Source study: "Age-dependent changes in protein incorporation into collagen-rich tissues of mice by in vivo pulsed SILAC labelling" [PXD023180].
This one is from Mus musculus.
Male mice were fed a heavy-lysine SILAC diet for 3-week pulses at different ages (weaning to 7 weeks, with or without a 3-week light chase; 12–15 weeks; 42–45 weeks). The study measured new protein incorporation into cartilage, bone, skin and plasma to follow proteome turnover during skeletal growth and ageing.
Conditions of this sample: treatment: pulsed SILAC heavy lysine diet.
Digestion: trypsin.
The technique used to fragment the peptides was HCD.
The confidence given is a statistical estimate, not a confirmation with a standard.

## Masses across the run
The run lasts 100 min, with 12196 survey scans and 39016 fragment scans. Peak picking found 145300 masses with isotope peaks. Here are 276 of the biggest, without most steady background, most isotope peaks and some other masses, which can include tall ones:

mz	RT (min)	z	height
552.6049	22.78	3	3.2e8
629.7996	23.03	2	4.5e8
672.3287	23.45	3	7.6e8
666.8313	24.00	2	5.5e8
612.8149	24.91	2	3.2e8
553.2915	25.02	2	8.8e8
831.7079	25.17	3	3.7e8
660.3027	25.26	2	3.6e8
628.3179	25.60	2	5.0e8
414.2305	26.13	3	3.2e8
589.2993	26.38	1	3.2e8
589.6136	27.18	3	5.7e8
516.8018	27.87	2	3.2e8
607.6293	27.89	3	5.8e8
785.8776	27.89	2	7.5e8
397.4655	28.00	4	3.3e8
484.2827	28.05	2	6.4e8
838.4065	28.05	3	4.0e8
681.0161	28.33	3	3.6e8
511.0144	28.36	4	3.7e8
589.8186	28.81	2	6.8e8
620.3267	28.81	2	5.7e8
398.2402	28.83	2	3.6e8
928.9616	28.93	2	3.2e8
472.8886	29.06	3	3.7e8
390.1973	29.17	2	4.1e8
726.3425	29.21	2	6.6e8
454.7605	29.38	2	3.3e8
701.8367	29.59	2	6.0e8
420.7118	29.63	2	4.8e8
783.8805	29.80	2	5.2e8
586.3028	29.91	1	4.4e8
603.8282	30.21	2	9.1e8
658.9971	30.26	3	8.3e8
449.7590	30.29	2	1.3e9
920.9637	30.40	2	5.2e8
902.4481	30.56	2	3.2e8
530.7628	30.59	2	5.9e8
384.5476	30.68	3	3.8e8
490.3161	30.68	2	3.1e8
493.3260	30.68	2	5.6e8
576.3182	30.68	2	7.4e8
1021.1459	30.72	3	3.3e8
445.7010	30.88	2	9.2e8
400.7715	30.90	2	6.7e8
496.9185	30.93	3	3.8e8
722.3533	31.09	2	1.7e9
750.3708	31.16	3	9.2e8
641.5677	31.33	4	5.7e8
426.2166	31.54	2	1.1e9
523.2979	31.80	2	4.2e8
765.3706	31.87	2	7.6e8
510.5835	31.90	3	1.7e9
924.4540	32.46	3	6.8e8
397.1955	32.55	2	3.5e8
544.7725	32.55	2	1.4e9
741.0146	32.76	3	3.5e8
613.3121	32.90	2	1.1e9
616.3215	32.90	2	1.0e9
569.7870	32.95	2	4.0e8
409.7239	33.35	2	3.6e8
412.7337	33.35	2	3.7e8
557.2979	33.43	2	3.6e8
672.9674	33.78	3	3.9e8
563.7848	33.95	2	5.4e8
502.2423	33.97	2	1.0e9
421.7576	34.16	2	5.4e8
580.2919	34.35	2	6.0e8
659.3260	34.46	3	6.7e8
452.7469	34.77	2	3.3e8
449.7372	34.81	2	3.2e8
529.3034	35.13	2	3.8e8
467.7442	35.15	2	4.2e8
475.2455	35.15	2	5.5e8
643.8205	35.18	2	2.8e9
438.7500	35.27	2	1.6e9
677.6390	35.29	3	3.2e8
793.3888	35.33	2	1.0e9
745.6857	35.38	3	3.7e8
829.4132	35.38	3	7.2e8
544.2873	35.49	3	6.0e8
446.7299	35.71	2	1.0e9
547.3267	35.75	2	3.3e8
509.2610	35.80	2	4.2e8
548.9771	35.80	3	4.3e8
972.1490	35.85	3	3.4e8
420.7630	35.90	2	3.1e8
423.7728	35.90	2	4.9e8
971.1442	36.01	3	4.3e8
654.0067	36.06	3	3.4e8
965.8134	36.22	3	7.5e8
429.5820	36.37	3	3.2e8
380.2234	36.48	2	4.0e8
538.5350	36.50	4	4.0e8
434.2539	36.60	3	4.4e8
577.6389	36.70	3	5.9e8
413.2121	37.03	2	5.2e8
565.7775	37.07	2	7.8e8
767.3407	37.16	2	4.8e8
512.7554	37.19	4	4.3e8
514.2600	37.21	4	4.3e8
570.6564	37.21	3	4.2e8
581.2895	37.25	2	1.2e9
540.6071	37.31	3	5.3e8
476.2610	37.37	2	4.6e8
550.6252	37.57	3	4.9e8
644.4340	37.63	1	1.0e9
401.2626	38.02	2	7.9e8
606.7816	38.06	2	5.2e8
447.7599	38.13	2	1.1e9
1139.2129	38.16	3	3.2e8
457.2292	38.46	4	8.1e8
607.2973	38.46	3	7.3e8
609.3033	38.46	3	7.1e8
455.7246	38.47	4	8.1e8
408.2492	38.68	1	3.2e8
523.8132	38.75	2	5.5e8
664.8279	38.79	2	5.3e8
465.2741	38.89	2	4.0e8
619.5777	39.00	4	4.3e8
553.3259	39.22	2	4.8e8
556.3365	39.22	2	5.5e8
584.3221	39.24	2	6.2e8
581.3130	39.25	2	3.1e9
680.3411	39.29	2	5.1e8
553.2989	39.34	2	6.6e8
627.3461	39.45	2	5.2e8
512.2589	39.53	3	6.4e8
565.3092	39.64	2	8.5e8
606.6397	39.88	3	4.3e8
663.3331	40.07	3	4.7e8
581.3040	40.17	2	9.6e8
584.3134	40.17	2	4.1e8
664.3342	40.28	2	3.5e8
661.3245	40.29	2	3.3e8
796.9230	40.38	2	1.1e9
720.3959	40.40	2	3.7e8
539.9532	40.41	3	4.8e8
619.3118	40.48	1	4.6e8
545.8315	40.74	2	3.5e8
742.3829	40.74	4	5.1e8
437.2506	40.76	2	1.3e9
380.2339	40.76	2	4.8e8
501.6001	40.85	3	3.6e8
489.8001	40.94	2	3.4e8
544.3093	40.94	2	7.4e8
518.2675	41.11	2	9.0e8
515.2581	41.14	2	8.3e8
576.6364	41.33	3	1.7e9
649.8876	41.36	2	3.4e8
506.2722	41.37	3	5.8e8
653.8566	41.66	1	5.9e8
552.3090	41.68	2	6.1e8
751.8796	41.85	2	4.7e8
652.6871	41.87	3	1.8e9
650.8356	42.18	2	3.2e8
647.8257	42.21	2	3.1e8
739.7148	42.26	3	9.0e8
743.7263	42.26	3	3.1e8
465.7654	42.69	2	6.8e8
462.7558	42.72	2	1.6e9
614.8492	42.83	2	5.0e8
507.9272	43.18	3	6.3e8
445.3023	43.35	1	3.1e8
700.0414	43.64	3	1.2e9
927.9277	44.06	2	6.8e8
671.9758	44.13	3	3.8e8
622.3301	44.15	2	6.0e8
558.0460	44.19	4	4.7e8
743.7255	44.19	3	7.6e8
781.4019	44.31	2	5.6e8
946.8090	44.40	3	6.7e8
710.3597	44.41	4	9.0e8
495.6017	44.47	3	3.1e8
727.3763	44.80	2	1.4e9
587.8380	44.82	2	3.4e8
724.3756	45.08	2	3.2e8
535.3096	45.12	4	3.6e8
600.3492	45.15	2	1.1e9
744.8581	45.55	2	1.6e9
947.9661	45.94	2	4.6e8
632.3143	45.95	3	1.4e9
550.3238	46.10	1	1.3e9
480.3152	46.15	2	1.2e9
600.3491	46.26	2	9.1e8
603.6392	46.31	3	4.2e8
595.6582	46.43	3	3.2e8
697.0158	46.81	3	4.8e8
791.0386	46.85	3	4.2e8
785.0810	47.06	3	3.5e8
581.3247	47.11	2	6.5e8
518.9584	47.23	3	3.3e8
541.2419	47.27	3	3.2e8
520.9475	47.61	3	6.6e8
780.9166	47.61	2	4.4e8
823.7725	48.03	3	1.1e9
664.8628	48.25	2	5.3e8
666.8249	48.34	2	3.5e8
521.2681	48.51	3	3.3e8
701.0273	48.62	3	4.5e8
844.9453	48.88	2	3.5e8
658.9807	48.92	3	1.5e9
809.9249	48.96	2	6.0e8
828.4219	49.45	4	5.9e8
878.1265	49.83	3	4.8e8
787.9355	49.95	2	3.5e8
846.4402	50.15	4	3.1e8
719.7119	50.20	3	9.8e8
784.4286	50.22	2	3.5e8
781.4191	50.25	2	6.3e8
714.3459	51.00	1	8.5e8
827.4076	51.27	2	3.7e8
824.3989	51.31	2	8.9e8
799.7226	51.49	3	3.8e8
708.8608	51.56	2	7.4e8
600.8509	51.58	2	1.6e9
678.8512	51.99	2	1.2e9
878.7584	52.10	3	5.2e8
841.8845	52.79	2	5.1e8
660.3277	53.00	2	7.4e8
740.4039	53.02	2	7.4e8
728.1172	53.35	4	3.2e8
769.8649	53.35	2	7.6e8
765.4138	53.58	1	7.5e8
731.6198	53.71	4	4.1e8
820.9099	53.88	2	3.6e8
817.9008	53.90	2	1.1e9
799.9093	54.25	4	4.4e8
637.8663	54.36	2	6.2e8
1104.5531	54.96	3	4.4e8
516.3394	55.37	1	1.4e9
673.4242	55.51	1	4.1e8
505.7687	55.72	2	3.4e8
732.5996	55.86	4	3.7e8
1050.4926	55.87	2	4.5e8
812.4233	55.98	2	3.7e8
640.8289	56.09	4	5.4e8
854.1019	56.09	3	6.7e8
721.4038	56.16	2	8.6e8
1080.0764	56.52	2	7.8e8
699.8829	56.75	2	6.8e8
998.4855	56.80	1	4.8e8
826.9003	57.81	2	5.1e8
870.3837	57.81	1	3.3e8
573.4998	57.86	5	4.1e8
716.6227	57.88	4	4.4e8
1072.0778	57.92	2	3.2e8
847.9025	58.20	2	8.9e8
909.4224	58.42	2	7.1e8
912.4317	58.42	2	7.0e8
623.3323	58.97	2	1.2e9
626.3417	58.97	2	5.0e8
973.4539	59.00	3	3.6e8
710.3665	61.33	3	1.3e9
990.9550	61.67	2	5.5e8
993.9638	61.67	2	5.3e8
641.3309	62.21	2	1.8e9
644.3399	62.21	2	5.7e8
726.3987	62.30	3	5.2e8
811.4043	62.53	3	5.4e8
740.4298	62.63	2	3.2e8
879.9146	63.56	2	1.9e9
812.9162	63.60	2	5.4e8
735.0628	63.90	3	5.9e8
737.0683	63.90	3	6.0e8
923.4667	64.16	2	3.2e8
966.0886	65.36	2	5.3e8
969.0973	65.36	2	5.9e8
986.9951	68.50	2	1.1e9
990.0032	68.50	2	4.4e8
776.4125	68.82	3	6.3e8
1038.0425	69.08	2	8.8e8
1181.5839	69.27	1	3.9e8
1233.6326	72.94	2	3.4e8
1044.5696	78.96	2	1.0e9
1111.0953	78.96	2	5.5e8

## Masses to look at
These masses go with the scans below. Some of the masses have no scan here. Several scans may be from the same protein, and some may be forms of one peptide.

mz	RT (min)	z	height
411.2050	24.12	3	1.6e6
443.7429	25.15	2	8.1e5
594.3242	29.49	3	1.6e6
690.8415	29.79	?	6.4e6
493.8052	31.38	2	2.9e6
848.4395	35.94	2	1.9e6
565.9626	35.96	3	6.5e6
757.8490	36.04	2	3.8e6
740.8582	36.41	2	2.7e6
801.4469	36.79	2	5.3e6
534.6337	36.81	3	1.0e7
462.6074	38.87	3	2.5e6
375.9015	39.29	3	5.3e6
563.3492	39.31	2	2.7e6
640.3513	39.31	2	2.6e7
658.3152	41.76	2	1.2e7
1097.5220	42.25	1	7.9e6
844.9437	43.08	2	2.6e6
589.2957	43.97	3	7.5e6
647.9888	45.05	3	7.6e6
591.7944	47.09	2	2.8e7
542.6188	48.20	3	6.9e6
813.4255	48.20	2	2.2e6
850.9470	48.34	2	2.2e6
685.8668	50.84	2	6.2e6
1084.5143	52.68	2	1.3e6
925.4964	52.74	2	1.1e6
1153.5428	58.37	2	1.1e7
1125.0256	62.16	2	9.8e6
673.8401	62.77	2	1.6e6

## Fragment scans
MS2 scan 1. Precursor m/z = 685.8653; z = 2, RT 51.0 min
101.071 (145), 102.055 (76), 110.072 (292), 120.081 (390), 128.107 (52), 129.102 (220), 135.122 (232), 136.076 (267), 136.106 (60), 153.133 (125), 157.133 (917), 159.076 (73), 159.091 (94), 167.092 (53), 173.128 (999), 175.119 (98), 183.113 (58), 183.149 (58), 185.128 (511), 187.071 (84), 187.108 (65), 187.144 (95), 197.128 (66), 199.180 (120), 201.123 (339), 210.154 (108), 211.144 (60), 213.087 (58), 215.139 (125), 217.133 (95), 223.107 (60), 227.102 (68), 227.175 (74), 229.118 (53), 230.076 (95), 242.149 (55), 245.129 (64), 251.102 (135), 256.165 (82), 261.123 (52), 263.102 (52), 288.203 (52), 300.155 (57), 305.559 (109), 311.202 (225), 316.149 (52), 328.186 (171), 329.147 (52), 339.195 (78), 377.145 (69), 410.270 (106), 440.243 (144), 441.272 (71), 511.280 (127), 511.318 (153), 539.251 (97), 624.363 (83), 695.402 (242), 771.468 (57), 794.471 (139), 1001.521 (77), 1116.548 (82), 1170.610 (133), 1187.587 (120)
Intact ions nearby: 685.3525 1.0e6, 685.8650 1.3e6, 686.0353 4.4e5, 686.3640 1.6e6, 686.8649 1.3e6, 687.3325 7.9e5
Sequence: TVDNFVALATGEK(+6.02) (confidence 0.99)
Protein: Peptidyl-prolyl cis-trans isomerase B (Ppib, P24369)
Identified fragments: 102.055 immonium E; 120.081 immonium F; 135.122 y1-H2O; 136.106 y1-NH3; 153.133 y1; 173.128 a2; 183.113 b2-H2O; 201.123 b2; 256.165 int(ALA); 316.149 b3; 329.147 int(VDN); 339.195 y3; 377.145 int(DNF); 440.243 y4; 511.280 y5; 624.363 y6; 695.402 y7; 794.471 y8; 1170.610 y11

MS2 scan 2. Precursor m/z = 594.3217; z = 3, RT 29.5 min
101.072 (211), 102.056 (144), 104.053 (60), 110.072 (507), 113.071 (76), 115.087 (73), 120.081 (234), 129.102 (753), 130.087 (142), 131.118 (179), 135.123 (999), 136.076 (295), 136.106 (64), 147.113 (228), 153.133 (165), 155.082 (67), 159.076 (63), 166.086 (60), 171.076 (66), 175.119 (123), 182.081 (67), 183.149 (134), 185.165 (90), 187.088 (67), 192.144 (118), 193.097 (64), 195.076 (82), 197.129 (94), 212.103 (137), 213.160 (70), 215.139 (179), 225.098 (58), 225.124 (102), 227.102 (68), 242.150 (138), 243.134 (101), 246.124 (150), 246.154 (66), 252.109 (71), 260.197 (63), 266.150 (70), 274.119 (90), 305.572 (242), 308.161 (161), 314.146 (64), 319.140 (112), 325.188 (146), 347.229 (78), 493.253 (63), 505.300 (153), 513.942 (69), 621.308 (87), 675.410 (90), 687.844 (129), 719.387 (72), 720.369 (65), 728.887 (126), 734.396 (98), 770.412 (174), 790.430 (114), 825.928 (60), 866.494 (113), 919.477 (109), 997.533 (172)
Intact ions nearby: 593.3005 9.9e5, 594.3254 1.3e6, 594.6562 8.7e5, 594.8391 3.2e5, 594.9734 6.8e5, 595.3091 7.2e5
Sequence: LQHNQLKEDAVSASLK (confidence 0.99)
Protein: Lumican (Lum, P51885)
Identified fragments: 101.072 immonium Q; 102.056 immonium E; 110.072 immonium H; 129.102 y1-H2O; 130.087 y1-NH3; 147.113 y1; 225.124 b2-NH3; 242.150 b2; 260.197 y2; 347.229 y3; 493.253 b4; 505.300 y5; 513.942 y14^3; 621.308 b5; 675.410 y7; 734.396 b6; 770.412 y14^2; 790.430 y8; 825.928 y15-NH3^2; 919.477 y9

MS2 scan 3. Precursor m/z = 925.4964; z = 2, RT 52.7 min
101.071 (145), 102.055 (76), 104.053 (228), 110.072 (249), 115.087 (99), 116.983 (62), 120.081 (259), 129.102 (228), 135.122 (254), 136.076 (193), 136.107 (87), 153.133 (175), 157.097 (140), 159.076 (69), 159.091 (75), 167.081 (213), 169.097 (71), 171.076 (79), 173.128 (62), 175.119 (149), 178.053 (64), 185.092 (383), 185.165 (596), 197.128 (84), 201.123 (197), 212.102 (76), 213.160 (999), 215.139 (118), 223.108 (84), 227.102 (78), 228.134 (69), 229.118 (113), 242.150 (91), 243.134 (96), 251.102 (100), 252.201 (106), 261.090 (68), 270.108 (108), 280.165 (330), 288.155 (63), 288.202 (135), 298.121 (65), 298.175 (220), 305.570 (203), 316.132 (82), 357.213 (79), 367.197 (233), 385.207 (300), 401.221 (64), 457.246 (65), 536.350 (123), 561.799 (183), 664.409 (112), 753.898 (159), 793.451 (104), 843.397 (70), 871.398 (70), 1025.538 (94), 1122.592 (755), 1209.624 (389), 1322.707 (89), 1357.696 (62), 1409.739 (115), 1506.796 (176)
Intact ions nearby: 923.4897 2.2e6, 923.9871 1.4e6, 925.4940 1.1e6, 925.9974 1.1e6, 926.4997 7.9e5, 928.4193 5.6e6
Sequence: VLMPSLSPTMEQGNIVK(+6.02) (confidence 0.99)
Protein: Pyruvate dehydrogenase protein X component, mitochondrial (Pdhx, Q8BKZ9)
Identified fragments: 101.071 immonium Q; 102.055 immonium E; 104.053 immonium M; 135.122 y1-H2O; 136.107 y1-NH3; 153.133 y1; 157.097 int(PS-CO); 167.081 int(PS-H2O); 173.128 int(SL-CO); 185.092 int(PS); 185.165 a2; 201.123 int(SL); 213.160 b2; 228.134 int(NI); 252.201 y2; 261.090 int(ME); 280.165 int(PSL-H2O); 288.155 int(SLS); 298.121 int(MPS-H2O); 298.175 int(PSL); 316.132 int(MPS); 385.207 int(PSLS); 536.350 y5; 561.799 y10^2; 664.409 y6; 753.898 y14^2; 793.451 y7; 1025.538 y9; 1122.592 y10; 1209.624 y11; 1322.707 y12; 1409.739 y13; 1506.796 y14

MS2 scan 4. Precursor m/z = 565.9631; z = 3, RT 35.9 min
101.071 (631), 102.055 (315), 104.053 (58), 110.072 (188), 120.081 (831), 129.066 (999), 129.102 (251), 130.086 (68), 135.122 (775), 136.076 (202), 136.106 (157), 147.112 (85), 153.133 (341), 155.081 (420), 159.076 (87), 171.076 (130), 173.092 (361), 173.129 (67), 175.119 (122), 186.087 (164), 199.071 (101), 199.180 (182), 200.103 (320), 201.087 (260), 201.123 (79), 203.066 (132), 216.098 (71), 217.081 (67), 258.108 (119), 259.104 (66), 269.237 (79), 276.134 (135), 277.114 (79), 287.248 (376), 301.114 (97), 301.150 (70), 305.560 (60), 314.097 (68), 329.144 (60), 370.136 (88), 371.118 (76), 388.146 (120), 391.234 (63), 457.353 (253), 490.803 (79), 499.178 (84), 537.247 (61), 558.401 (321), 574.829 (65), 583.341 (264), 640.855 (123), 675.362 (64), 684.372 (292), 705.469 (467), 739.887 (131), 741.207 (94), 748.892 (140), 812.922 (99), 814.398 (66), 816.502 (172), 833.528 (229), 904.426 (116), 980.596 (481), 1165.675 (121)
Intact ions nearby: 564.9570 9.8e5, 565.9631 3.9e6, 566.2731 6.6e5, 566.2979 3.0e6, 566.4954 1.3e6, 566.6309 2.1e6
Sequence: AGAESDGQFQFTGIK(+6.02)K(+6.02) (confidence 0.99)
Protein: ATP synthase F(0) complex subunit k, mitochondrial (Atp5mk, Q78IK2)
Identified fragments: 101.071 a2; 102.055 immonium E; 120.081 immonium F; 129.066 b2; 135.122 y1-H2O; 136.106 y1-NH3; 153.133 y1; 159.076 int(TG); 173.092 int(AE-CO); 186.087 int(GQ); 199.071 int(ES-H2O); 200.103 b3; 201.087 int(AE); 203.066 int(SD); 217.081 int(ES); 258.108 int(GAE); 269.237 y2-H2O; 276.134 int(QF); 287.248 y2; 301.114 int(DGQ); 301.150 a4; 329.144 b4; 388.146 int(SDGQ); 457.353 y4; 490.803 y8^2; 558.401 y5; 574.829 y10-NH3^2; 583.341 y10^2; 640.855 y11^2; 675.362 y12-H2O^2; 684.372 y12^2; 705.469 y6; 739.887 y13-H2O^2; 748.892 y13^2; 812.922 y15^2; 816.502 y7-NH3; 833.528 y7; 980.596 y8; 1165.675 y10

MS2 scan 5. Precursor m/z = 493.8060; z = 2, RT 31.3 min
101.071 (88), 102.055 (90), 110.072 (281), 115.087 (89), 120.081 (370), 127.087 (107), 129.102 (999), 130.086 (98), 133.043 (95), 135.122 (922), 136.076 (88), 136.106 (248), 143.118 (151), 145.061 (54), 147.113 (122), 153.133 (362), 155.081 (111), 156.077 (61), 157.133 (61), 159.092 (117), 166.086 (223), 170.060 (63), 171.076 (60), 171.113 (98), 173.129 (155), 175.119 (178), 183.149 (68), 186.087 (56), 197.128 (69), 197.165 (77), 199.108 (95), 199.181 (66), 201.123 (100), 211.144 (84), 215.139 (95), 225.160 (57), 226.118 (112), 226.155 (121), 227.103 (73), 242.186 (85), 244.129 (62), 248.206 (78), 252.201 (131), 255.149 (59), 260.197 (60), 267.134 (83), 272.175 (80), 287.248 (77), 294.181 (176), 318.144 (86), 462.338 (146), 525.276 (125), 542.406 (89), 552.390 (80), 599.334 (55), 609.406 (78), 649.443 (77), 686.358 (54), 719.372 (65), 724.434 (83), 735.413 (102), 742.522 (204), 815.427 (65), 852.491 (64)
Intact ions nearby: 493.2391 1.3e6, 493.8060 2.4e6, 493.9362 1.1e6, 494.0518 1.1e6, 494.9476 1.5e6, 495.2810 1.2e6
Sequence: K(+6.02)QDFPLVK(+6.02) (confidence 0.99)
Protein: V-type proton ATPase subunit E 1 (Atp6v1e1, P50518)
Identified fragments: 101.071 immonium Q; 120.081 immonium F; 135.122 y1-H2O; 136.106 y1-NH3; 153.133 y1; 252.201 y2; 462.338 y4; 525.276 b4; 609.406 y5; 724.434 y6; 735.413 b6; 852.491 y7

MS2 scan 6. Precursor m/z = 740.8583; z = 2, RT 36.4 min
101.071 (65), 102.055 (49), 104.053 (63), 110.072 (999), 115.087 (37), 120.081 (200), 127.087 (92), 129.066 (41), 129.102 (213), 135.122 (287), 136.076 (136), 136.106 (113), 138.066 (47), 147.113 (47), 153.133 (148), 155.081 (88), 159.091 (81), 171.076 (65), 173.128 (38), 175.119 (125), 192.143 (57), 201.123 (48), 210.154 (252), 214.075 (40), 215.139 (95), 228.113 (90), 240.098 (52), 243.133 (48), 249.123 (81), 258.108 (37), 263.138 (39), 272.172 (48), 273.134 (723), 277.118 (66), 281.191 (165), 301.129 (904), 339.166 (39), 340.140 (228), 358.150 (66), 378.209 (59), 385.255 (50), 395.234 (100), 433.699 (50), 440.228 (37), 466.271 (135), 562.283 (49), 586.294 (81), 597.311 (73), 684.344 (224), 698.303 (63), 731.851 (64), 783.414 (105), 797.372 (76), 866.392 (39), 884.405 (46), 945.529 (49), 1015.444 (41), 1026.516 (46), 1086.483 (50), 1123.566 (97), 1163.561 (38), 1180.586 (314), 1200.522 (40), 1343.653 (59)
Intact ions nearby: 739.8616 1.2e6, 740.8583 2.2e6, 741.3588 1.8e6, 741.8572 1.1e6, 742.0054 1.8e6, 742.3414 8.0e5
Sequence: HYGPGWVSMANAGK(+6.02) (confidence 0.99)
Protein: Peptidyl-prolyl cis-trans isomerase B (Ppib, P24369)
Identified fragments: 101.071 int(AG-CO); 104.053 immonium M; 110.072 immonium H; 127.087 int(GP-CO); 129.066 int(AG); 135.122 y1-H2O; 136.076 immonium Y; 136.106 y1-NH3; 153.133 y1; 155.081 int(GP); 159.091 immonium W; 192.143 y2-H2O; 210.154 y2; 273.134 a2; 281.191 y3; 301.129 b2; 340.140 b3-H2O; 358.150 b3; 378.209 y4-NH3; 395.234 y4; 433.699 b8-H2O^2; 440.228 int(PGWV); 466.271 y5; 562.283 y11^2; 597.311 y6; 684.344 y7; 698.303 b6; 731.851 precursor-H2O^2; 783.414 y8; 797.372 b7; 866.392 b8-H2O; 884.405 b8; 1015.444 b9; 1026.516 y10; 1086.483 b10; 1123.566 y11; 1163.561 y12-NH3; 1180.586 y12; 1200.522 b11; 1343.653 y13

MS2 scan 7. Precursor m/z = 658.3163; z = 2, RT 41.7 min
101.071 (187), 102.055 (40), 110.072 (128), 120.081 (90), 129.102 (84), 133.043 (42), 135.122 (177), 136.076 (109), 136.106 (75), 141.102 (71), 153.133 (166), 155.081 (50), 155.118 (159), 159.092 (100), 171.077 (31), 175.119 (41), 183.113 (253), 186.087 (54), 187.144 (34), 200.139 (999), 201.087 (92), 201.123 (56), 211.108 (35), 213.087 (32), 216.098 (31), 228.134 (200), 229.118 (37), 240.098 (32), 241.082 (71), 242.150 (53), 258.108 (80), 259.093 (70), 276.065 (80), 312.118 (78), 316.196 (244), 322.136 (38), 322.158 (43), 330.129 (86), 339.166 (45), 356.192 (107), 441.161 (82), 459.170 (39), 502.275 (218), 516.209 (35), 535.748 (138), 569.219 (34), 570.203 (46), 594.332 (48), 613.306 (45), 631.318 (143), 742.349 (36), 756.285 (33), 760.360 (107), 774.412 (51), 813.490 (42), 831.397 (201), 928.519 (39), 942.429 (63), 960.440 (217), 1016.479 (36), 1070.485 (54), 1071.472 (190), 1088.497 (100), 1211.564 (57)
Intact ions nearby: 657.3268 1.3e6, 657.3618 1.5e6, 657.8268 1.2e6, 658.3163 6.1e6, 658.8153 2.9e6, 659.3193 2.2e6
Sequence: NLQEAEEWYK(+6.02) (confidence 0.99)
Protein: Vimentin (Vim, P20152) (or a close relative)
Identified fragments: 101.071 immonium Q; 102.055 immonium E; 135.122 y1-H2O; 136.076 immonium Y; 136.106 y1-NH3; 153.133 y1; 159.092 immonium W; 200.139 a2; 201.087 int(EA); 211.108 b2-NH3; 228.134 b2; 240.098 int(QE-H2O); 241.082 int(EE-H2O); 242.150 int(LQ); 258.108 int(QE); 259.093 int(EE); 312.118 int(EAE-H2O); 316.196 y2; 330.129 int(EAE); 339.166 b3-NH3; 356.192 b3; 459.170 int(EAEE); 502.275 y3; 516.209 int(AEEW); 535.748 y8-H2O^2; 613.306 y4-H2O; 631.318 y4; 742.349 y5-H2O; 760.360 y5; 831.397 y6; 942.429 y7-H2O; 960.440 y7; 1070.485 y8-H2O; 1071.472 y8-NH3; 1088.497 y8

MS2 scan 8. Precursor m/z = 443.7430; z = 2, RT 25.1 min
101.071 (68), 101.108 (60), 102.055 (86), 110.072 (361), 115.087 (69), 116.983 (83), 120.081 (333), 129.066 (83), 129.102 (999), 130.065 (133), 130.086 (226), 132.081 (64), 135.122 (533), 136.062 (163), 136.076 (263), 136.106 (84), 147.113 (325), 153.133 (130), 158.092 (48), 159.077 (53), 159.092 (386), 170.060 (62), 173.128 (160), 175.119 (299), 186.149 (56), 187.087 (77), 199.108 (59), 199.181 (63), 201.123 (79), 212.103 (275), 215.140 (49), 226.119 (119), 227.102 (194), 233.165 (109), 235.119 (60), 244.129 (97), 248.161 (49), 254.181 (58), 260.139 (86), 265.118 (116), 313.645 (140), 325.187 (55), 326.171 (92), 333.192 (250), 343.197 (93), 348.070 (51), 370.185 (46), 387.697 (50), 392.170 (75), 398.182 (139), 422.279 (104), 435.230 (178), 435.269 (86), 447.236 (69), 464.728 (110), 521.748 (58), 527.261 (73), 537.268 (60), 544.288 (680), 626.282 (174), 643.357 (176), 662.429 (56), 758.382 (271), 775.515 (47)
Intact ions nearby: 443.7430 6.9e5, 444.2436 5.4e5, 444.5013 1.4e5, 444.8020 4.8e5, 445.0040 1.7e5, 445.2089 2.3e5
Sequence: KDVPNWK (confidence 0.99)
Protein: NADH dehydrogenase [ubiquinone] 1 alpha subcomplex subunit 13 (Ndufa13, Q9ERS2)
Identified fragments: 101.108 a1; 129.102 y1-H2O; 130.086 y1-NH3; 147.113 y1; 159.092 immonium W; 226.119 b2-H2O; 227.102 b2-NH3; 244.129 b2; 325.187 b3-H2O; 326.171 b3-NH3; 333.192 y2; 343.197 b3; 398.182 int(PNW); 435.230 precursor-NH3^2; 447.236 y3; 527.261 y4-NH3; 537.268 b5-NH3; 544.288 y4; 643.357 y5; 758.382 y6

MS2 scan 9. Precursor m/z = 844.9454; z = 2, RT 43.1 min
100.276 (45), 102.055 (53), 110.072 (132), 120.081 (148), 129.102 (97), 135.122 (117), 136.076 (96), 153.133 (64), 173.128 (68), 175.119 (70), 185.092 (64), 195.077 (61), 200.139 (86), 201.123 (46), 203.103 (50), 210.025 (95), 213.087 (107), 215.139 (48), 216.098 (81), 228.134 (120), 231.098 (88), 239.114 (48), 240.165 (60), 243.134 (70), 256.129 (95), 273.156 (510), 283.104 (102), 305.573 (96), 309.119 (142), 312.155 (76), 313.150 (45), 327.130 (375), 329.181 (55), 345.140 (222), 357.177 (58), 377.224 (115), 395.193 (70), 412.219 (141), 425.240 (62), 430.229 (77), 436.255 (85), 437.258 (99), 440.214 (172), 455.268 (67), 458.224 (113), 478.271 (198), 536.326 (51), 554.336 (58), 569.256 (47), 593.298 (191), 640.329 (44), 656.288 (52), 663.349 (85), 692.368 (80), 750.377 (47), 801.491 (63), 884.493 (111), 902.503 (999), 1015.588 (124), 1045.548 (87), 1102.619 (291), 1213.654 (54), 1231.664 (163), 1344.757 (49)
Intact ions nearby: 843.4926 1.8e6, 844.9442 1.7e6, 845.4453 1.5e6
Sequence: ETNLESLPLVDTHSK(+6.02) (confidence 0.99)
Protein: Vimentin (Vim, P20152)
Identified fragments: 102.055 a1; 110.072 immonium H; 135.122 y1-H2O; 153.133 y1; 173.128 int(SL-CO); 200.139 int(NL-CO); 201.123 int(SL); 203.103 a2; 213.087 b2-H2O; 215.139 int(LE-CO); 216.098 int(TN); 228.134 int(NL); 231.098 b2; 239.114 int(TH); 240.165 y2; 243.134 int(LE); 327.130 b3-H2O; 329.181 int(TNL); 345.140 b3; 357.177 int(NLE); 377.224 y3; 425.240 int(PLVD); 430.229 a4; 440.214 b4-H2O; 458.224 b4; 478.271 y4; 569.256 b5-H2O; 593.298 y5; 656.288 b6-H2O; 663.349 int(PLVDTH); 692.368 y6; 884.493 y8-H2O; 902.503 y8; 1015.588 y9; 1102.619 y10; 1213.654 y11-H2O; 1231.664 y11; 1344.757 y12

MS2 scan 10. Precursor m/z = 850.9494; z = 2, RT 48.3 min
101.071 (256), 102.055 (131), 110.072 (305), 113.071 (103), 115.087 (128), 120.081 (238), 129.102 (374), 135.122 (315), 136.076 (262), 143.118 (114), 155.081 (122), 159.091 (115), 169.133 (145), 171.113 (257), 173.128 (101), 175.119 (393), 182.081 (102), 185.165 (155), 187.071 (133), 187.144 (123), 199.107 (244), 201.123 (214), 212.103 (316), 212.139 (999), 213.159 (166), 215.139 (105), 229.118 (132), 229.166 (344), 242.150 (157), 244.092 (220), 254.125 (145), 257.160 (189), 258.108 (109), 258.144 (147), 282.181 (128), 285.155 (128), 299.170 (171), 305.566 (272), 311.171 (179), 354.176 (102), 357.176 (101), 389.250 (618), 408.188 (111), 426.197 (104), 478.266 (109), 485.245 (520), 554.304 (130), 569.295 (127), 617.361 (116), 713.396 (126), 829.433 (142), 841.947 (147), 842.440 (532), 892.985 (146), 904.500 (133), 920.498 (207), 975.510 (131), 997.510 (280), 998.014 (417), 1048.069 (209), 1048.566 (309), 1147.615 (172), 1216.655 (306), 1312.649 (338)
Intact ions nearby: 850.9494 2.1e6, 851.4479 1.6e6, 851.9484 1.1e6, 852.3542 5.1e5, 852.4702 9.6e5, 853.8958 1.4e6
Sequence: NRVDQLTQELDTLR (confidence 0.90)
Protein: CCAAT/enhancer-binding protein epsilon (Cebpe, Q6PZD9)
Identified fragments: 101.071 immonium Q; 102.055 immonium E; 175.119 y1; 254.125 b2-NH3; 357.176 int(DQL); 389.250 y3; 485.245 b4; 617.361 y5; 841.947 precursor-H2O^2; 842.440 precursor-NH3^2; 975.510 y8; 1216.655 y10; 1312.649 b11

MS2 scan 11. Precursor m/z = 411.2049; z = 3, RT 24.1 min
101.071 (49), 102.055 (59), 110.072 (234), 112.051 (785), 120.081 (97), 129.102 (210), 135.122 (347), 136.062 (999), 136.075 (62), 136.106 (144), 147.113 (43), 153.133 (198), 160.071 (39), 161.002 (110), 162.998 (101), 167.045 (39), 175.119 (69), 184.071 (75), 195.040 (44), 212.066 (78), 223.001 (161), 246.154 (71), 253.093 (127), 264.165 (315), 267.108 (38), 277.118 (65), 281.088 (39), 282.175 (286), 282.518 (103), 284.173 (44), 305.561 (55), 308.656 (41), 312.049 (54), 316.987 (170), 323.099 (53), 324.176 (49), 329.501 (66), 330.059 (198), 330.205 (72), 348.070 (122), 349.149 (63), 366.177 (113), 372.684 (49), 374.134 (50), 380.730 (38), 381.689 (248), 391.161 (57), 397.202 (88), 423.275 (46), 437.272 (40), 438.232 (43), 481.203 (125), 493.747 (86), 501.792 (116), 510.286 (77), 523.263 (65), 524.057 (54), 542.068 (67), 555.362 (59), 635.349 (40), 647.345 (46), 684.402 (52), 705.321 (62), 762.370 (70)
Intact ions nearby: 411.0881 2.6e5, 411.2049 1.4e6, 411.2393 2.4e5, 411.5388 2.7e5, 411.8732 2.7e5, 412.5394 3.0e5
Sequence: NNQIDHIDEK(+6.02) (confidence 0.99)
Protein: Lumican (Lum, P51885)
Identified fragments: 101.071 immonium Q; 102.055 immonium E; 110.072 immonium H; 135.122 y1-H2O; 136.106 y1-NH3; 153.133 y1; 212.066 b2-NH3; 264.165 y2-H2O; 282.175 y2; 324.176 y5^2; 366.177 int(IDH); 372.684 y6-H2O^2; 381.689 y6^2; 397.202 y3; 438.232 y7^2; 481.203 int(DHID); 493.747 y8-NH3^2; 510.286 y4; 647.345 y5; 762.370 y6

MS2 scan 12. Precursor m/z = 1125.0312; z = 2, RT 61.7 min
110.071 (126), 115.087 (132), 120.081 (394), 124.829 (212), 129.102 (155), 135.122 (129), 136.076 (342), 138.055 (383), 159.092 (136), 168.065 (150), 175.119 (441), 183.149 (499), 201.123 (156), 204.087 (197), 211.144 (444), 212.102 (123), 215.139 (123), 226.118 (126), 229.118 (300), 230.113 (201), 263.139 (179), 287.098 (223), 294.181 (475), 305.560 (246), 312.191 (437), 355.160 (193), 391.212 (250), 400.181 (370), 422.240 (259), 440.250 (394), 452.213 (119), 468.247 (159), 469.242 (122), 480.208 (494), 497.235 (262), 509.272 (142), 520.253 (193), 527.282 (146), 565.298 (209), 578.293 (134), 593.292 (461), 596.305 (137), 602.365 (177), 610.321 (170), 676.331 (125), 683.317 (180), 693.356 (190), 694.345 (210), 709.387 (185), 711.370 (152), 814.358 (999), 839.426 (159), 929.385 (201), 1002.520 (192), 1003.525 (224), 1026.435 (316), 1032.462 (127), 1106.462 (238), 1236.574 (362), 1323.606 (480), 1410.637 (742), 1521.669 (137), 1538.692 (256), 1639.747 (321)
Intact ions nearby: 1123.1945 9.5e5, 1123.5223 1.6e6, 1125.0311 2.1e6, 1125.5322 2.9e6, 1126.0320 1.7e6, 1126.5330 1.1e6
Sequence: LDGNPLTQSSLPPDMYECLR (confidence 0.99)
Protein: Lumican (Lum, P51885)
Identified fragments: 136.076 immonium Y; 175.119 y1; 183.149 int(PL-CO); 201.123 a2; 211.144 int(PL); 212.102 int(NP); 215.139 int(LT); 229.118 b2; 230.113 int(TQ); 287.098 int(DGN); 294.181 int(PLT-H2O); 312.191 int(PLT); 391.212 y3; 400.181 b4; 440.250 int(PLTQ); 469.242 a5; 480.208 b5-NH3; 497.235 b5; 520.253 y4; 527.282 int(PLTQS); 593.292 b6-NH3; 610.321 b6; 683.317 y5; 693.356 b7-H2O; 694.345 b7-NH3; 711.370 b7; 814.358 y6; 839.426 b8; 929.385 y7; 1026.435 y8; 1106.462 y9-NH3; 1236.574 y10; 1323.606 y11; 1410.637 y12; 1521.669 y13-NH3; 1538.692 y13; 1639.747 y14

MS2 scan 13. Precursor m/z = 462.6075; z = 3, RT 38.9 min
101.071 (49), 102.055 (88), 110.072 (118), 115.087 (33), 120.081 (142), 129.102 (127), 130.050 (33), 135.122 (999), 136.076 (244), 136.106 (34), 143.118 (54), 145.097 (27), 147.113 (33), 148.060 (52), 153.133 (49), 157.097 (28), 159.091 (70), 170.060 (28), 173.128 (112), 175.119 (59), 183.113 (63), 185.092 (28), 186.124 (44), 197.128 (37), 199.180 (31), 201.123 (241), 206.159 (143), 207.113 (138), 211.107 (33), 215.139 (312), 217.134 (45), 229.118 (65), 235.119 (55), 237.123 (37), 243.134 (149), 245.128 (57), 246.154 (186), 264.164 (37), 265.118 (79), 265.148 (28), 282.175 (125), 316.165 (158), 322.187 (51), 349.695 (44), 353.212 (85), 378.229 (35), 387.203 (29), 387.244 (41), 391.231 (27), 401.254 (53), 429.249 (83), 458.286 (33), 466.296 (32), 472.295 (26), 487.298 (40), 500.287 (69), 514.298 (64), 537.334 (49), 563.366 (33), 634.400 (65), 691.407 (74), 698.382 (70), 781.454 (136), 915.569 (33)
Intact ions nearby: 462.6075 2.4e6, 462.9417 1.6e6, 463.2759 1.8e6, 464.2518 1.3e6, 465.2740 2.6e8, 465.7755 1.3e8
Sequence: IEVEK(+6.02)PFAIAK(+6.02)E (confidence 0.99)
Protein: Peptidyl-prolyl cis-trans isomerase B (Ppib, P24369)
Identified fragments: 102.055 immonium E; 120.081 immonium F; 130.050 y1-H2O; 148.060 y1; 215.139 a2; 243.134 b2; 264.164 y2-H2O; 265.148 y2-NH3; 282.175 y2; 316.165 int(PFA); 353.212 y3; 391.231 y7^2; 429.249 int(PFAI); 458.286 y8^2; 466.296 y4; 500.287 int(PFAIA); 514.298 y9-NH3^2; 537.334 y5; 634.400 int(PFAIAK(+6.02)); 781.454 y7; 915.569 y8

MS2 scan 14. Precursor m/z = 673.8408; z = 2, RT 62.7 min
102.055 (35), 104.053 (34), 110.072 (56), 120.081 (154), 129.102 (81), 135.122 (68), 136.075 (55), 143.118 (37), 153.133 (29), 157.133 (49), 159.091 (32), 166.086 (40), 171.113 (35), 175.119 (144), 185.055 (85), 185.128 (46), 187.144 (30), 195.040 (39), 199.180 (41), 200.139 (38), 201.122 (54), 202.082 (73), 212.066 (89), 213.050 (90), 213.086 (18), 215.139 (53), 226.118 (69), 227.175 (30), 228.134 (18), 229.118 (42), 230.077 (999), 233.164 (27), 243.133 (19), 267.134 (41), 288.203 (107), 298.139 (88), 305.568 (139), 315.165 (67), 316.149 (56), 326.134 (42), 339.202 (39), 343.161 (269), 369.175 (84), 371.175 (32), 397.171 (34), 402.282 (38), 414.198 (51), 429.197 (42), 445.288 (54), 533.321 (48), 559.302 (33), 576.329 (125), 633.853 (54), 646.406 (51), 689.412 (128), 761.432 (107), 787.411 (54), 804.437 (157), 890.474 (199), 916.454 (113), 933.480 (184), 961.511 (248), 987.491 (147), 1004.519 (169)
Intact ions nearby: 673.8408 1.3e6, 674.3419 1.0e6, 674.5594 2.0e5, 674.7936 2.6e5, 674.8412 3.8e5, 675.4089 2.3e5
Sequence: DNLAEDIMR(+0.98)LR (confidence 0.90)
Protein: Vimentin (Vim, P20152)
Identified fragments: 102.055 immonium E; 104.053 immonium M; 157.133 int(LA-CO); 175.119 y1; 185.128 int(LA); 200.139 int(NL-CO); 201.122 int(DI-CO); 202.082 a2; 212.066 b2-H2O; 213.050 b2-NH3; 228.134 int(NL); 229.118 int(DI); 230.077 b2; 288.203 y2; 315.165 a3; 326.134 b3-NH3; 343.161 b3; 397.171 b4-NH3; 414.198 b4; 429.197 int(LAED); 445.288 y3; 559.302 y9^2; 576.329 y4; 689.412 y5; 787.411 y6-NH3; 804.437 y6; 916.454 y7-NH3; 933.480 y7; 987.491 y8-NH3; 1004.519 y8

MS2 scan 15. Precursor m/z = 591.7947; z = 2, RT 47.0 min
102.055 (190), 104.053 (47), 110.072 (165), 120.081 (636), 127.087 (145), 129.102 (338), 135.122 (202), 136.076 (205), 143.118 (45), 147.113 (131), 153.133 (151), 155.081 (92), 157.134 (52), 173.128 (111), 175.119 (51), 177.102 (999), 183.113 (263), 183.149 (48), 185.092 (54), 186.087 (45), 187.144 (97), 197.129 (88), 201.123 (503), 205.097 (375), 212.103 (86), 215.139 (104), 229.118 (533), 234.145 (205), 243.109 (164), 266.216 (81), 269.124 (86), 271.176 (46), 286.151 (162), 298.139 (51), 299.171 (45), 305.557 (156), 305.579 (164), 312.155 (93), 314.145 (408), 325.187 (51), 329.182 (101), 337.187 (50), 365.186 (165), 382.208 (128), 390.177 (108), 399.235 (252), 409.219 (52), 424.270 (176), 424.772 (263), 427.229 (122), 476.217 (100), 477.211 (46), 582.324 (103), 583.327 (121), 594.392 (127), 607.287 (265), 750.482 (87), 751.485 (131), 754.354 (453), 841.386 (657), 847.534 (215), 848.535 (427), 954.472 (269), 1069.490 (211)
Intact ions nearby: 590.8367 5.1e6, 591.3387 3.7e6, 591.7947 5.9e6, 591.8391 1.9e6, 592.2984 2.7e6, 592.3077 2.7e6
Sequence: LDLSFNQMSK (confidence 0.99)
Protein: Lumican (Lum, P51885)
Identified fragments: 104.053 immonium M; 120.081 immonium F; 129.102 y1-H2O; 147.113 y1; 201.123 a2; 229.118 b2; 234.145 y2; 365.186 y3; 390.177 int(FNQ); 476.217 y4-NH3; 477.211 int(SFNQ); 607.287 y5; 754.354 y6; 841.386 y7; 954.472 y8; 1069.490 y9

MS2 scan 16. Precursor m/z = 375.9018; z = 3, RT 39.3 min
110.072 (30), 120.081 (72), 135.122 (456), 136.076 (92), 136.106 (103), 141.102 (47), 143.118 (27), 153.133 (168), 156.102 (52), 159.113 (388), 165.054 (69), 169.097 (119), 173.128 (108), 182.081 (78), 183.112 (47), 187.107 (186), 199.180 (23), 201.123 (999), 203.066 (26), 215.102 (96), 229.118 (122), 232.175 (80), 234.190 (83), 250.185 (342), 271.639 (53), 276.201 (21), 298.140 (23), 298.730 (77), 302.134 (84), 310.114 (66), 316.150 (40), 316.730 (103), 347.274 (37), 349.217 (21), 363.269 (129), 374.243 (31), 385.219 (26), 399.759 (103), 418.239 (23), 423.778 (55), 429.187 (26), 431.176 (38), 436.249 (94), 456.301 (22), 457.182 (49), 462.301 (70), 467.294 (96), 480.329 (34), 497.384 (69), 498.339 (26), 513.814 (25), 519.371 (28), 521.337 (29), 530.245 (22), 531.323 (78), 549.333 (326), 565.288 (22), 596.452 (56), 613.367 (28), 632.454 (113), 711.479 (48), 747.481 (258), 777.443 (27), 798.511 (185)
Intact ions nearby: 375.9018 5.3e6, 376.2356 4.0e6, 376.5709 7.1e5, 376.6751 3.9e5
Sequence: VDISDVK(+6.02)IPK(+6.02) (confidence 0.99)
Protein: Large ribosomal subunit protein eL6 (Rpl6, P47911)
Identified fragments: 135.122 y1-H2O; 136.106 y1-NH3; 153.133 y1; 187.107 a2; 215.102 b2; 232.175 y2-H2O; 250.185 y2; 298.140 int(DIS-H2O); 298.730 y5^2; 302.134 int(SDV); 316.150 int(DIS); 347.274 int(VK(+6.02)I); 349.217 int(DVK(+6.02)); 363.269 y3; 399.759 y7^2; 431.176 int(DISD); 436.249 int(SDVK(+6.02)); 456.301 y8^2; 462.301 int(DVK(+6.02)I); 497.384 y4; 513.814 y9^2; 530.245 b5; 596.452 y5; 711.479 y6; 798.511 y7

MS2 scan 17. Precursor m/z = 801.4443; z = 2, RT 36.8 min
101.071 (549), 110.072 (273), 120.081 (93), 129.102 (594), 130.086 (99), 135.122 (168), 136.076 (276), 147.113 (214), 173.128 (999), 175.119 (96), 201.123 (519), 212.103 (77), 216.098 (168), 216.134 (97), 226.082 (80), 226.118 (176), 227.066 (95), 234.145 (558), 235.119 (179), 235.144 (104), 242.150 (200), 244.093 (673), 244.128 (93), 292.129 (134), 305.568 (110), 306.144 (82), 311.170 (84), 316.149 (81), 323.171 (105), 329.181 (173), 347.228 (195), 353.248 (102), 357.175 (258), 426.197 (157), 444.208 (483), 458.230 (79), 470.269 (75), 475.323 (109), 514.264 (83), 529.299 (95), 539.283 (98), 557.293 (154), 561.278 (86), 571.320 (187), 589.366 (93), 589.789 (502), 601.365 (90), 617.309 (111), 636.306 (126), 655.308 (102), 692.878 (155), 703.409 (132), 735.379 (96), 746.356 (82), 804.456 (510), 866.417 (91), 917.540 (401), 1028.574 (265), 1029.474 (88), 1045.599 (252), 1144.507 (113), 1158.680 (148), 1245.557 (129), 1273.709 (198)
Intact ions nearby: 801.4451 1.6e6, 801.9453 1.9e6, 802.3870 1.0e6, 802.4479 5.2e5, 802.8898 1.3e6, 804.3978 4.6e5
Sequence: SLQDLQLTNNKISK (confidence 0.99)
Protein: Lumican (Lum, P51885)
Identified fragments: 101.071 immonium Q; 129.102 y1-H2O; 130.086 y1-NH3; 147.113 y1; 173.128 a2; 201.123 b2; 216.098 int(TN); 216.134 y2-H2O; 234.145 y2; 242.150 int(LQ); 244.093 int(QD); 311.170 b3-H2O; 329.181 b3; 347.228 y3; 357.175 int(LQD); 426.197 b4-H2O; 444.208 b4; 470.269 int(NNKI); 475.323 y4; 529.299 a5; 539.283 b5-H2O; 557.293 b5; 589.366 y5; 692.878 y12-NH3^2; 703.409 y6; 804.456 y7; 917.540 y8; 1028.574 y9-NH3; 1045.599 y9; 1158.680 y10; 1273.709 y11

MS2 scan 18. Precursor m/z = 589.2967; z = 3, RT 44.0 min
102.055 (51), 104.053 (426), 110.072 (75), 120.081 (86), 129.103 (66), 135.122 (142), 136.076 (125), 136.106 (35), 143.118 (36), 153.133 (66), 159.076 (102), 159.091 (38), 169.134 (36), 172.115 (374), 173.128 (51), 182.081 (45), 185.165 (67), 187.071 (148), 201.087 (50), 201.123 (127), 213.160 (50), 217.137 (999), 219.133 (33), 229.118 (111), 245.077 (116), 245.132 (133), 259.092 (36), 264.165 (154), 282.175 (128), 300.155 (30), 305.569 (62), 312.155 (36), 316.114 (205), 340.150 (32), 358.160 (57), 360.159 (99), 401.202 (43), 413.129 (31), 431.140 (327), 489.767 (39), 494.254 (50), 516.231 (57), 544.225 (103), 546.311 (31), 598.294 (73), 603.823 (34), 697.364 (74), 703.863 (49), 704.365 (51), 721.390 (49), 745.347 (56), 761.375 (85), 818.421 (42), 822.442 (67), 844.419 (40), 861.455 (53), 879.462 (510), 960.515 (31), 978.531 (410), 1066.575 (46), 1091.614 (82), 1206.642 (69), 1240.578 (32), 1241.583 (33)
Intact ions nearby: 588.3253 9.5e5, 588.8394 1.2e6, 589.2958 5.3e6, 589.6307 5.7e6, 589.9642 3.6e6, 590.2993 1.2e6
Sequence: MIDEAEVLEFPM(+15.99)VVK (confidence 0.85)
Protein: Beta-citrylglutamate synthase B (Rimklb, Q80WS1)
Identified fragments: 102.055 immonium E; 104.053 immonium M; 120.081 immonium F; 129.103 y1-H2O; 173.128 y3^2; 217.137 a2; 245.132 b2; 300.155 int(AEV); 316.114 int(DEA); 340.150 int(IDE-H2O); 358.160 int(IDE); 360.159 b3; 489.767 y8^2; 603.823 y10^2; 703.863 y12^2; 704.365 y12^2 iso1; 761.375 y13^2; 960.515 y8-H2O; 978.531 y8; 1206.642 y10

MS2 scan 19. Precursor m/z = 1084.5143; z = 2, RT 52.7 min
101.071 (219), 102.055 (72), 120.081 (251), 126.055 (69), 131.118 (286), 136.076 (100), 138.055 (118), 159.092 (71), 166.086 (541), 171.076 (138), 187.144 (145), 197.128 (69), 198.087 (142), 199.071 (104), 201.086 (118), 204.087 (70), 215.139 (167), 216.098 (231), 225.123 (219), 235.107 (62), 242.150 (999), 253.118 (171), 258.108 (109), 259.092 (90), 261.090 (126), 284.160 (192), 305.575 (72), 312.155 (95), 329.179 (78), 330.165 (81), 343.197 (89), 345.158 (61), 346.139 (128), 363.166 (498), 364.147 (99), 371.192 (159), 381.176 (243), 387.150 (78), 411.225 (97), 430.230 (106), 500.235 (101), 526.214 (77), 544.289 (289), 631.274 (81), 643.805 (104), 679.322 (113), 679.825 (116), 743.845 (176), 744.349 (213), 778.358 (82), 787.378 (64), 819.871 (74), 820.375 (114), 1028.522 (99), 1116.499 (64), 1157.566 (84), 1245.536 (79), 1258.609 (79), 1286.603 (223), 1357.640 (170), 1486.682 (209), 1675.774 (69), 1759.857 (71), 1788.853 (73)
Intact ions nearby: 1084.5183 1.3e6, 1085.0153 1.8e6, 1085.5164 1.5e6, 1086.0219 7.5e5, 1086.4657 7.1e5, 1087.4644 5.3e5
Sequence: LQEEMLQREEAESTLQSF (confidence 0.99)
Protein: Vimentin (Vim, P20152)
Identified fragments: 101.071 immonium Q; 102.055 immonium E; 120.081 immonium F; 166.086 y1; 187.144 int(TL-CO); 197.128 int(TL-H2O); 198.087 int(QS-H2O); 201.086 int(EA); 215.139 int(TL); 216.098 int(QS); 225.123 b2-NH3; 235.107 y2-H2O; 242.150 b2; 253.118 y2; 258.108 int(QE); 259.092 int(EE); 261.090 int(EM); 329.179 int(LQS); 343.197 a3; 363.166 y3-H2O; 364.147 y3-NH3; 371.192 b3; 381.176 y3; 387.150 int(QEE); 430.230 int(STLQ); 500.235 b4; 631.274 b5; 643.805 b10^2; 679.322 b11^2; 679.825 b11^2 iso1; 743.845 b12^2; 744.349 b12^2 iso1; 778.358 b13-H2O^2; 1028.522 b8; 1157.566 b9; 1258.609 a10; 1286.603 b10; 1357.640 b11; 1486.682 b12

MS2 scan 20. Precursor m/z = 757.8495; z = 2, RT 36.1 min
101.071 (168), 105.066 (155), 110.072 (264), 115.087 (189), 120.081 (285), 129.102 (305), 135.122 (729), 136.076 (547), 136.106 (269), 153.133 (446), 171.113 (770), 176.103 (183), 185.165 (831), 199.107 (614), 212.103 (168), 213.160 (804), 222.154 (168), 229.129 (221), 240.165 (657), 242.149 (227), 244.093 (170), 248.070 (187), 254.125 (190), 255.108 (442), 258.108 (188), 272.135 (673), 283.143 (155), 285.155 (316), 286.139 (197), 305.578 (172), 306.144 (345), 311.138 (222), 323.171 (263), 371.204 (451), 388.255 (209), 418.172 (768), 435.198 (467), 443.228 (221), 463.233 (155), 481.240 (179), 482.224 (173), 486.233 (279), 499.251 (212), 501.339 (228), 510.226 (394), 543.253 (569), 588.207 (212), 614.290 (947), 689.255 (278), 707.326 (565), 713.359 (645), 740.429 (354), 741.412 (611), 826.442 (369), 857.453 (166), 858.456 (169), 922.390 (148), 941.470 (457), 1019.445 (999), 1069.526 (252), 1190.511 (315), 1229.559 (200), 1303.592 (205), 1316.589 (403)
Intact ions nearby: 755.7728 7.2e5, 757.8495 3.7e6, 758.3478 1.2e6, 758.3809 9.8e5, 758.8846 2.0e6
Sequence: TPSC(+57.02)QDIVAGDMSK(+6.02) (confidence 0.99)
Protein: Lymphocyte-specific protein 1 (Lsp1, P19973)
Identified fragments: 101.071 immonium Q; 135.122 y1-H2O; 136.106 y1-NH3; 153.133 y1; 171.113 a2; 199.107 b2; 222.154 y2-H2O; 240.165 y2; 244.093 int(AGD); 286.139 b3; 371.204 y3; 486.233 y4; 543.253 y5; 588.207 int(PSC(+57.02)QD); 614.290 y6; 689.255 b6; 707.326 y13^2; 713.359 y7; 826.442 y8; 941.470 y9; 1069.526 y10; 1229.559 y11; 1316.589 y12

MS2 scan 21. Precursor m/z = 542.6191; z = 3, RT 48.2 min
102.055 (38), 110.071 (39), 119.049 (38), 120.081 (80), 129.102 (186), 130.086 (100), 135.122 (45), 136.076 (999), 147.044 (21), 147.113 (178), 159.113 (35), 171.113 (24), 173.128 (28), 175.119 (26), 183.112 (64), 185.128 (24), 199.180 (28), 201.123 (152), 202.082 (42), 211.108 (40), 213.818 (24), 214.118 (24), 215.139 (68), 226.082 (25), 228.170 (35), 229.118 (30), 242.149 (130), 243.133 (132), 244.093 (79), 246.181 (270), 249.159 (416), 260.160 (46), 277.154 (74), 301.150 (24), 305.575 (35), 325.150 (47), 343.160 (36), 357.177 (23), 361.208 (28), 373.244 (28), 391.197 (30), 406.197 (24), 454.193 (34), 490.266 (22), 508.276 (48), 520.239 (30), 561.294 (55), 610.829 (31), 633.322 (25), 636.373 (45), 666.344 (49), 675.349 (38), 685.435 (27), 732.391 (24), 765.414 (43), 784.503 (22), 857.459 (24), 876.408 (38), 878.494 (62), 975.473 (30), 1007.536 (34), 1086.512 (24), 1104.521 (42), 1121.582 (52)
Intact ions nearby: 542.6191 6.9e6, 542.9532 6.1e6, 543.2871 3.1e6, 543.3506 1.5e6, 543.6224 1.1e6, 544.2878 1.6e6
Sequence: YLEVNELEKFDVK (confidence 0.99)
Protein: Lumican (Lum, P51885)
Identified fragments: 102.055 immonium E; 120.081 immonium F; 129.102 y1-H2O; 130.086 y1-NH3; 136.076 immonium Y; 147.113 y1; 201.123 int(EV-CO); 211.108 int(EV-H2O); 214.118 int(VN); 215.139 int(LE-CO); 226.082 int(NE-H2O); 228.170 y2-H2O; 229.118 int(EV); 243.133 int(LE); 244.093 int(NE); 246.181 y2; 249.159 a2; 277.154 b2; 325.150 int(EVN-H2O); 343.160 int(EVN); 357.177 int(NEL); 361.208 y3; 391.197 int(KFD); 406.197 b3; 490.266 y4-H2O; 508.276 y4; 520.239 int(EKFD); 561.294 y9^2; 610.829 y10^2; 633.322 b10^2; 636.373 y5; 666.344 y11-H2O^2; 675.349 y11^2; 765.414 y6; 878.494 y7; 1007.536 y8; 1121.582 y9

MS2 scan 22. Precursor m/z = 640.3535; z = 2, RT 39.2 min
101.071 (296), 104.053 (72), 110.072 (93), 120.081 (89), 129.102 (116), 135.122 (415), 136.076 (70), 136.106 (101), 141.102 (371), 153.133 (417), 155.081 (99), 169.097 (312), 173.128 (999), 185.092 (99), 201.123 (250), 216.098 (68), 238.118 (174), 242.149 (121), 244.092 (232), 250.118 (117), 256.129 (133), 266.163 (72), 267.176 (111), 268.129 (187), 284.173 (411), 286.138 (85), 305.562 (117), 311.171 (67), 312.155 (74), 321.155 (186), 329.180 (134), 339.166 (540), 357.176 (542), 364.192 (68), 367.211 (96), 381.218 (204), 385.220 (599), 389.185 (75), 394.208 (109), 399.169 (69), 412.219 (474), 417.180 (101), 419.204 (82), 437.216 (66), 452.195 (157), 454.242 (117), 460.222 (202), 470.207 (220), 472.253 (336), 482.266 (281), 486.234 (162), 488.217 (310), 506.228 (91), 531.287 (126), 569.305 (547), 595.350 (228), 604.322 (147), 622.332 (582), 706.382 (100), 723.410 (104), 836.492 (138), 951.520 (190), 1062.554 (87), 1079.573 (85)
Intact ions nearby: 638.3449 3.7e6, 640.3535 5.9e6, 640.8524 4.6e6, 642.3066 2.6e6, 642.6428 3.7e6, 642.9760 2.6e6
Relative to scan 17, this peptide measures about 322.18 Da lighter. Recurring here: scan 17's b2 and b3. Moved by the same mass: scan 17's y6 to 381.218 (y3 here), y7 to 482.266 (y4 here), y8 to 595.350 (y5 here), y9 to 723.410 (y6 here), y10 to 836.492 (y7 here).
Sequence: SLQDLQLTNNK(+6.02) (confidence 0.99)
Protein: Lumican (Lum, P51885)
Identified fragments: 101.071 immonium Q; 135.122 y1-H2O; 136.106 y1-NH3; 153.133 y1; 173.128 a2; 201.123 b2; 267.176 y2; 311.171 b3-H2O; 312.155 b3-NH3; 329.180 b3; 357.176 int(LQD); 364.192 y3-NH3; 381.218 y3; 482.266 y4; 531.287 y9-H2O^2; 595.350 y5; 706.382 y6-NH3; 723.410 y6; 836.492 y7; 951.520 y8; 1062.554 y9-NH3; 1079.573 y9

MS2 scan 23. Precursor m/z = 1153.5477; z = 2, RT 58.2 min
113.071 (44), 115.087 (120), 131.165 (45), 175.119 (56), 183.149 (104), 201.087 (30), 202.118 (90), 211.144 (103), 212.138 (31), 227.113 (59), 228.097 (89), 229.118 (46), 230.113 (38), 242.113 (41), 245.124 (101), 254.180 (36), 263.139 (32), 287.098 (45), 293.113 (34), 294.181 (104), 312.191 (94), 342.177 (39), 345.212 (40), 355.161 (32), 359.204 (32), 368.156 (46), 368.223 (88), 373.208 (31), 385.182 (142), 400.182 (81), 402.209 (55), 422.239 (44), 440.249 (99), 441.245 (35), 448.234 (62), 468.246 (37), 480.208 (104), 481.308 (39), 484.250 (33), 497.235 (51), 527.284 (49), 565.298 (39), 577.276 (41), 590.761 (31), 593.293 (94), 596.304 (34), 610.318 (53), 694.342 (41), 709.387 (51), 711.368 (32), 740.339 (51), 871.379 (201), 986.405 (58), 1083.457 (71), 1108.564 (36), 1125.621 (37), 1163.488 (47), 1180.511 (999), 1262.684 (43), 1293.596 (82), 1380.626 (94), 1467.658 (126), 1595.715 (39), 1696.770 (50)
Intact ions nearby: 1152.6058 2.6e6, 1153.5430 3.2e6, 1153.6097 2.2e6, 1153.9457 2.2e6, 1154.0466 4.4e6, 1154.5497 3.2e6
Relative to scan 12, the neutral mass is about 57.03 Da heavier. Shared peaks include scan 12's b2, b4, b5, b6, b7 and y1. Moved by the same mass: that scan's y3 to 448.234, y4 to 577.276, y5 to 740.339, y6 to 871.379, y7 to 986.405.
Sequence: LDGNPLTQSSLPPDMYEC(+57.02)LR (confidence 0.99)
Protein: Lumican (Lum, P51885)
Identified fragments: 175.119 y1; 183.149 int(PL-CO); 202.118 int(TQ-CO); 211.144 int(PL); 229.118 b2; 230.113 int(TQ); 287.098 int(DGN); 293.113 int(YE); 294.181 int(PLT-H2O); 312.191 int(PLT); 400.182 b4; 440.249 int(PLTQ); 448.234 y3; 480.208 b5-NH3; 497.235 b5; 527.284 int(PLTQS); 577.276 y4; 593.293 b6-NH3; 610.318 b6; 694.342 b7-NH3; 711.368 b7; 740.339 y5; 871.379 y6; 986.405 y7; 1083.457 y8; 1108.564 b11-H2O; 1163.488 y9-NH3; 1180.511 y9; 1293.596 y10; 1380.626 y11; 1467.658 y12; 1595.715 y13; 1696.770 y14

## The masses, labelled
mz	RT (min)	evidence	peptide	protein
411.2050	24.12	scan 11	NNQIDHIDEK(+6.02)	Lum
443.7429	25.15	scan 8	KDVPNWK	Ndufa13
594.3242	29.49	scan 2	LQHNQLKEDAVSASLK	Lum
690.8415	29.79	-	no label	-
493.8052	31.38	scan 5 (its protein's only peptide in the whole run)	K(+6.02)QDFPLVK(+6.02)	Atp6v1e1 (rests on one peptide)
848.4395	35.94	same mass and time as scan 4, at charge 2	AGAESDGQFQFTGIK(+6.02)K(+6.02)	Atp5mk
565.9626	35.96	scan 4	AGAESDGQFQFTGIK(+6.02)K(+6.02)	Atp5mk
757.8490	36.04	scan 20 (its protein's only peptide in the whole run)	TPSC(+57.02)QDIVAGDMSK(+6.02)	Lsp1 (rests on one peptide)
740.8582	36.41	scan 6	HYGPGWVSMANAGK(+6.02)	Ppib
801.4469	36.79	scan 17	SLQDLQLTNNKISK	Lum
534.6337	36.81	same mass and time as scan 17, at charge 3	SLQDLQLTNNKISK	Lum
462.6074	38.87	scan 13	IEVEK(+6.02)PFAIAK(+6.02)E	Ppib
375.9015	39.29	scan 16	VDISDVK(+6.02)IPK(+6.02)	Rpl6
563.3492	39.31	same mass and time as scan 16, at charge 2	VDISDVK(+6.02)IPK(+6.02)	Rpl6
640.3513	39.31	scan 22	SLQDLQLTNNK(+6.02)	Lum
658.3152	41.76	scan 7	NLQEAEEWYK(+6.02)	Vim (or a close relative)
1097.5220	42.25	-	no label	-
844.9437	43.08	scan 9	ETNLESLPLVDTHSK(+6.02)	Vim
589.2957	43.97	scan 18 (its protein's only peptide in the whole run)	MIDEAEVLEFPM(+15.99)VVK	Rimklb (rests on one peptide)
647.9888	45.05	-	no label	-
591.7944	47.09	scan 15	LDLSFNQMSK	Lum
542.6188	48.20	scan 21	YLEVNELEKFDVK	Lum
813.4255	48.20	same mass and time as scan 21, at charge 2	YLEVNELEKFDVK	Lum
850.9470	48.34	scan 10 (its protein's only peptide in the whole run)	NRVDQLTQELDTLR	Cebpe (rests on one peptide)
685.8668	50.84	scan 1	TVDNFVALATGEK(+6.02)	Ppib
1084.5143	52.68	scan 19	LQEEMLQREEAESTLQSF	Vim
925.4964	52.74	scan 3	VLMPSLSPTMEQGNIVK(+6.02)	Pdhx
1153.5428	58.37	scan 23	LDGNPLTQSSLPPDMYEC(+57.02)LR	Lum
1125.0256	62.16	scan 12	LDGNPLTQSSLPPDMYECLR	Lum
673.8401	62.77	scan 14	DNLAEDIMR(+0.98)LR	Vim

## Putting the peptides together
- Scans 1, 6 and 13: 3 peptides of Peptidyl-prolyl cis-trans isomerase B (Ppib, P24369). These scans cover residues 72-84, 132-145 and 205-216 of its 216 residues.
- Scans 2, 11, 12, 15, 17, 21, 22 and 23: 7 peptides of Lumican (Lum, P51885). These scans cover residues 75-84, 138-151, 166-181, 189-198, 280-292 and 311-330 of its 338 residues.
- Scans 7, 9, 14 and 19: 4 peptides of Vimentin (Vim, P20152). These scans cover residues 176-186, 189-206, 283-292 and 425-439 of its 466 residues. 1 of the peptides could also come from a close relative.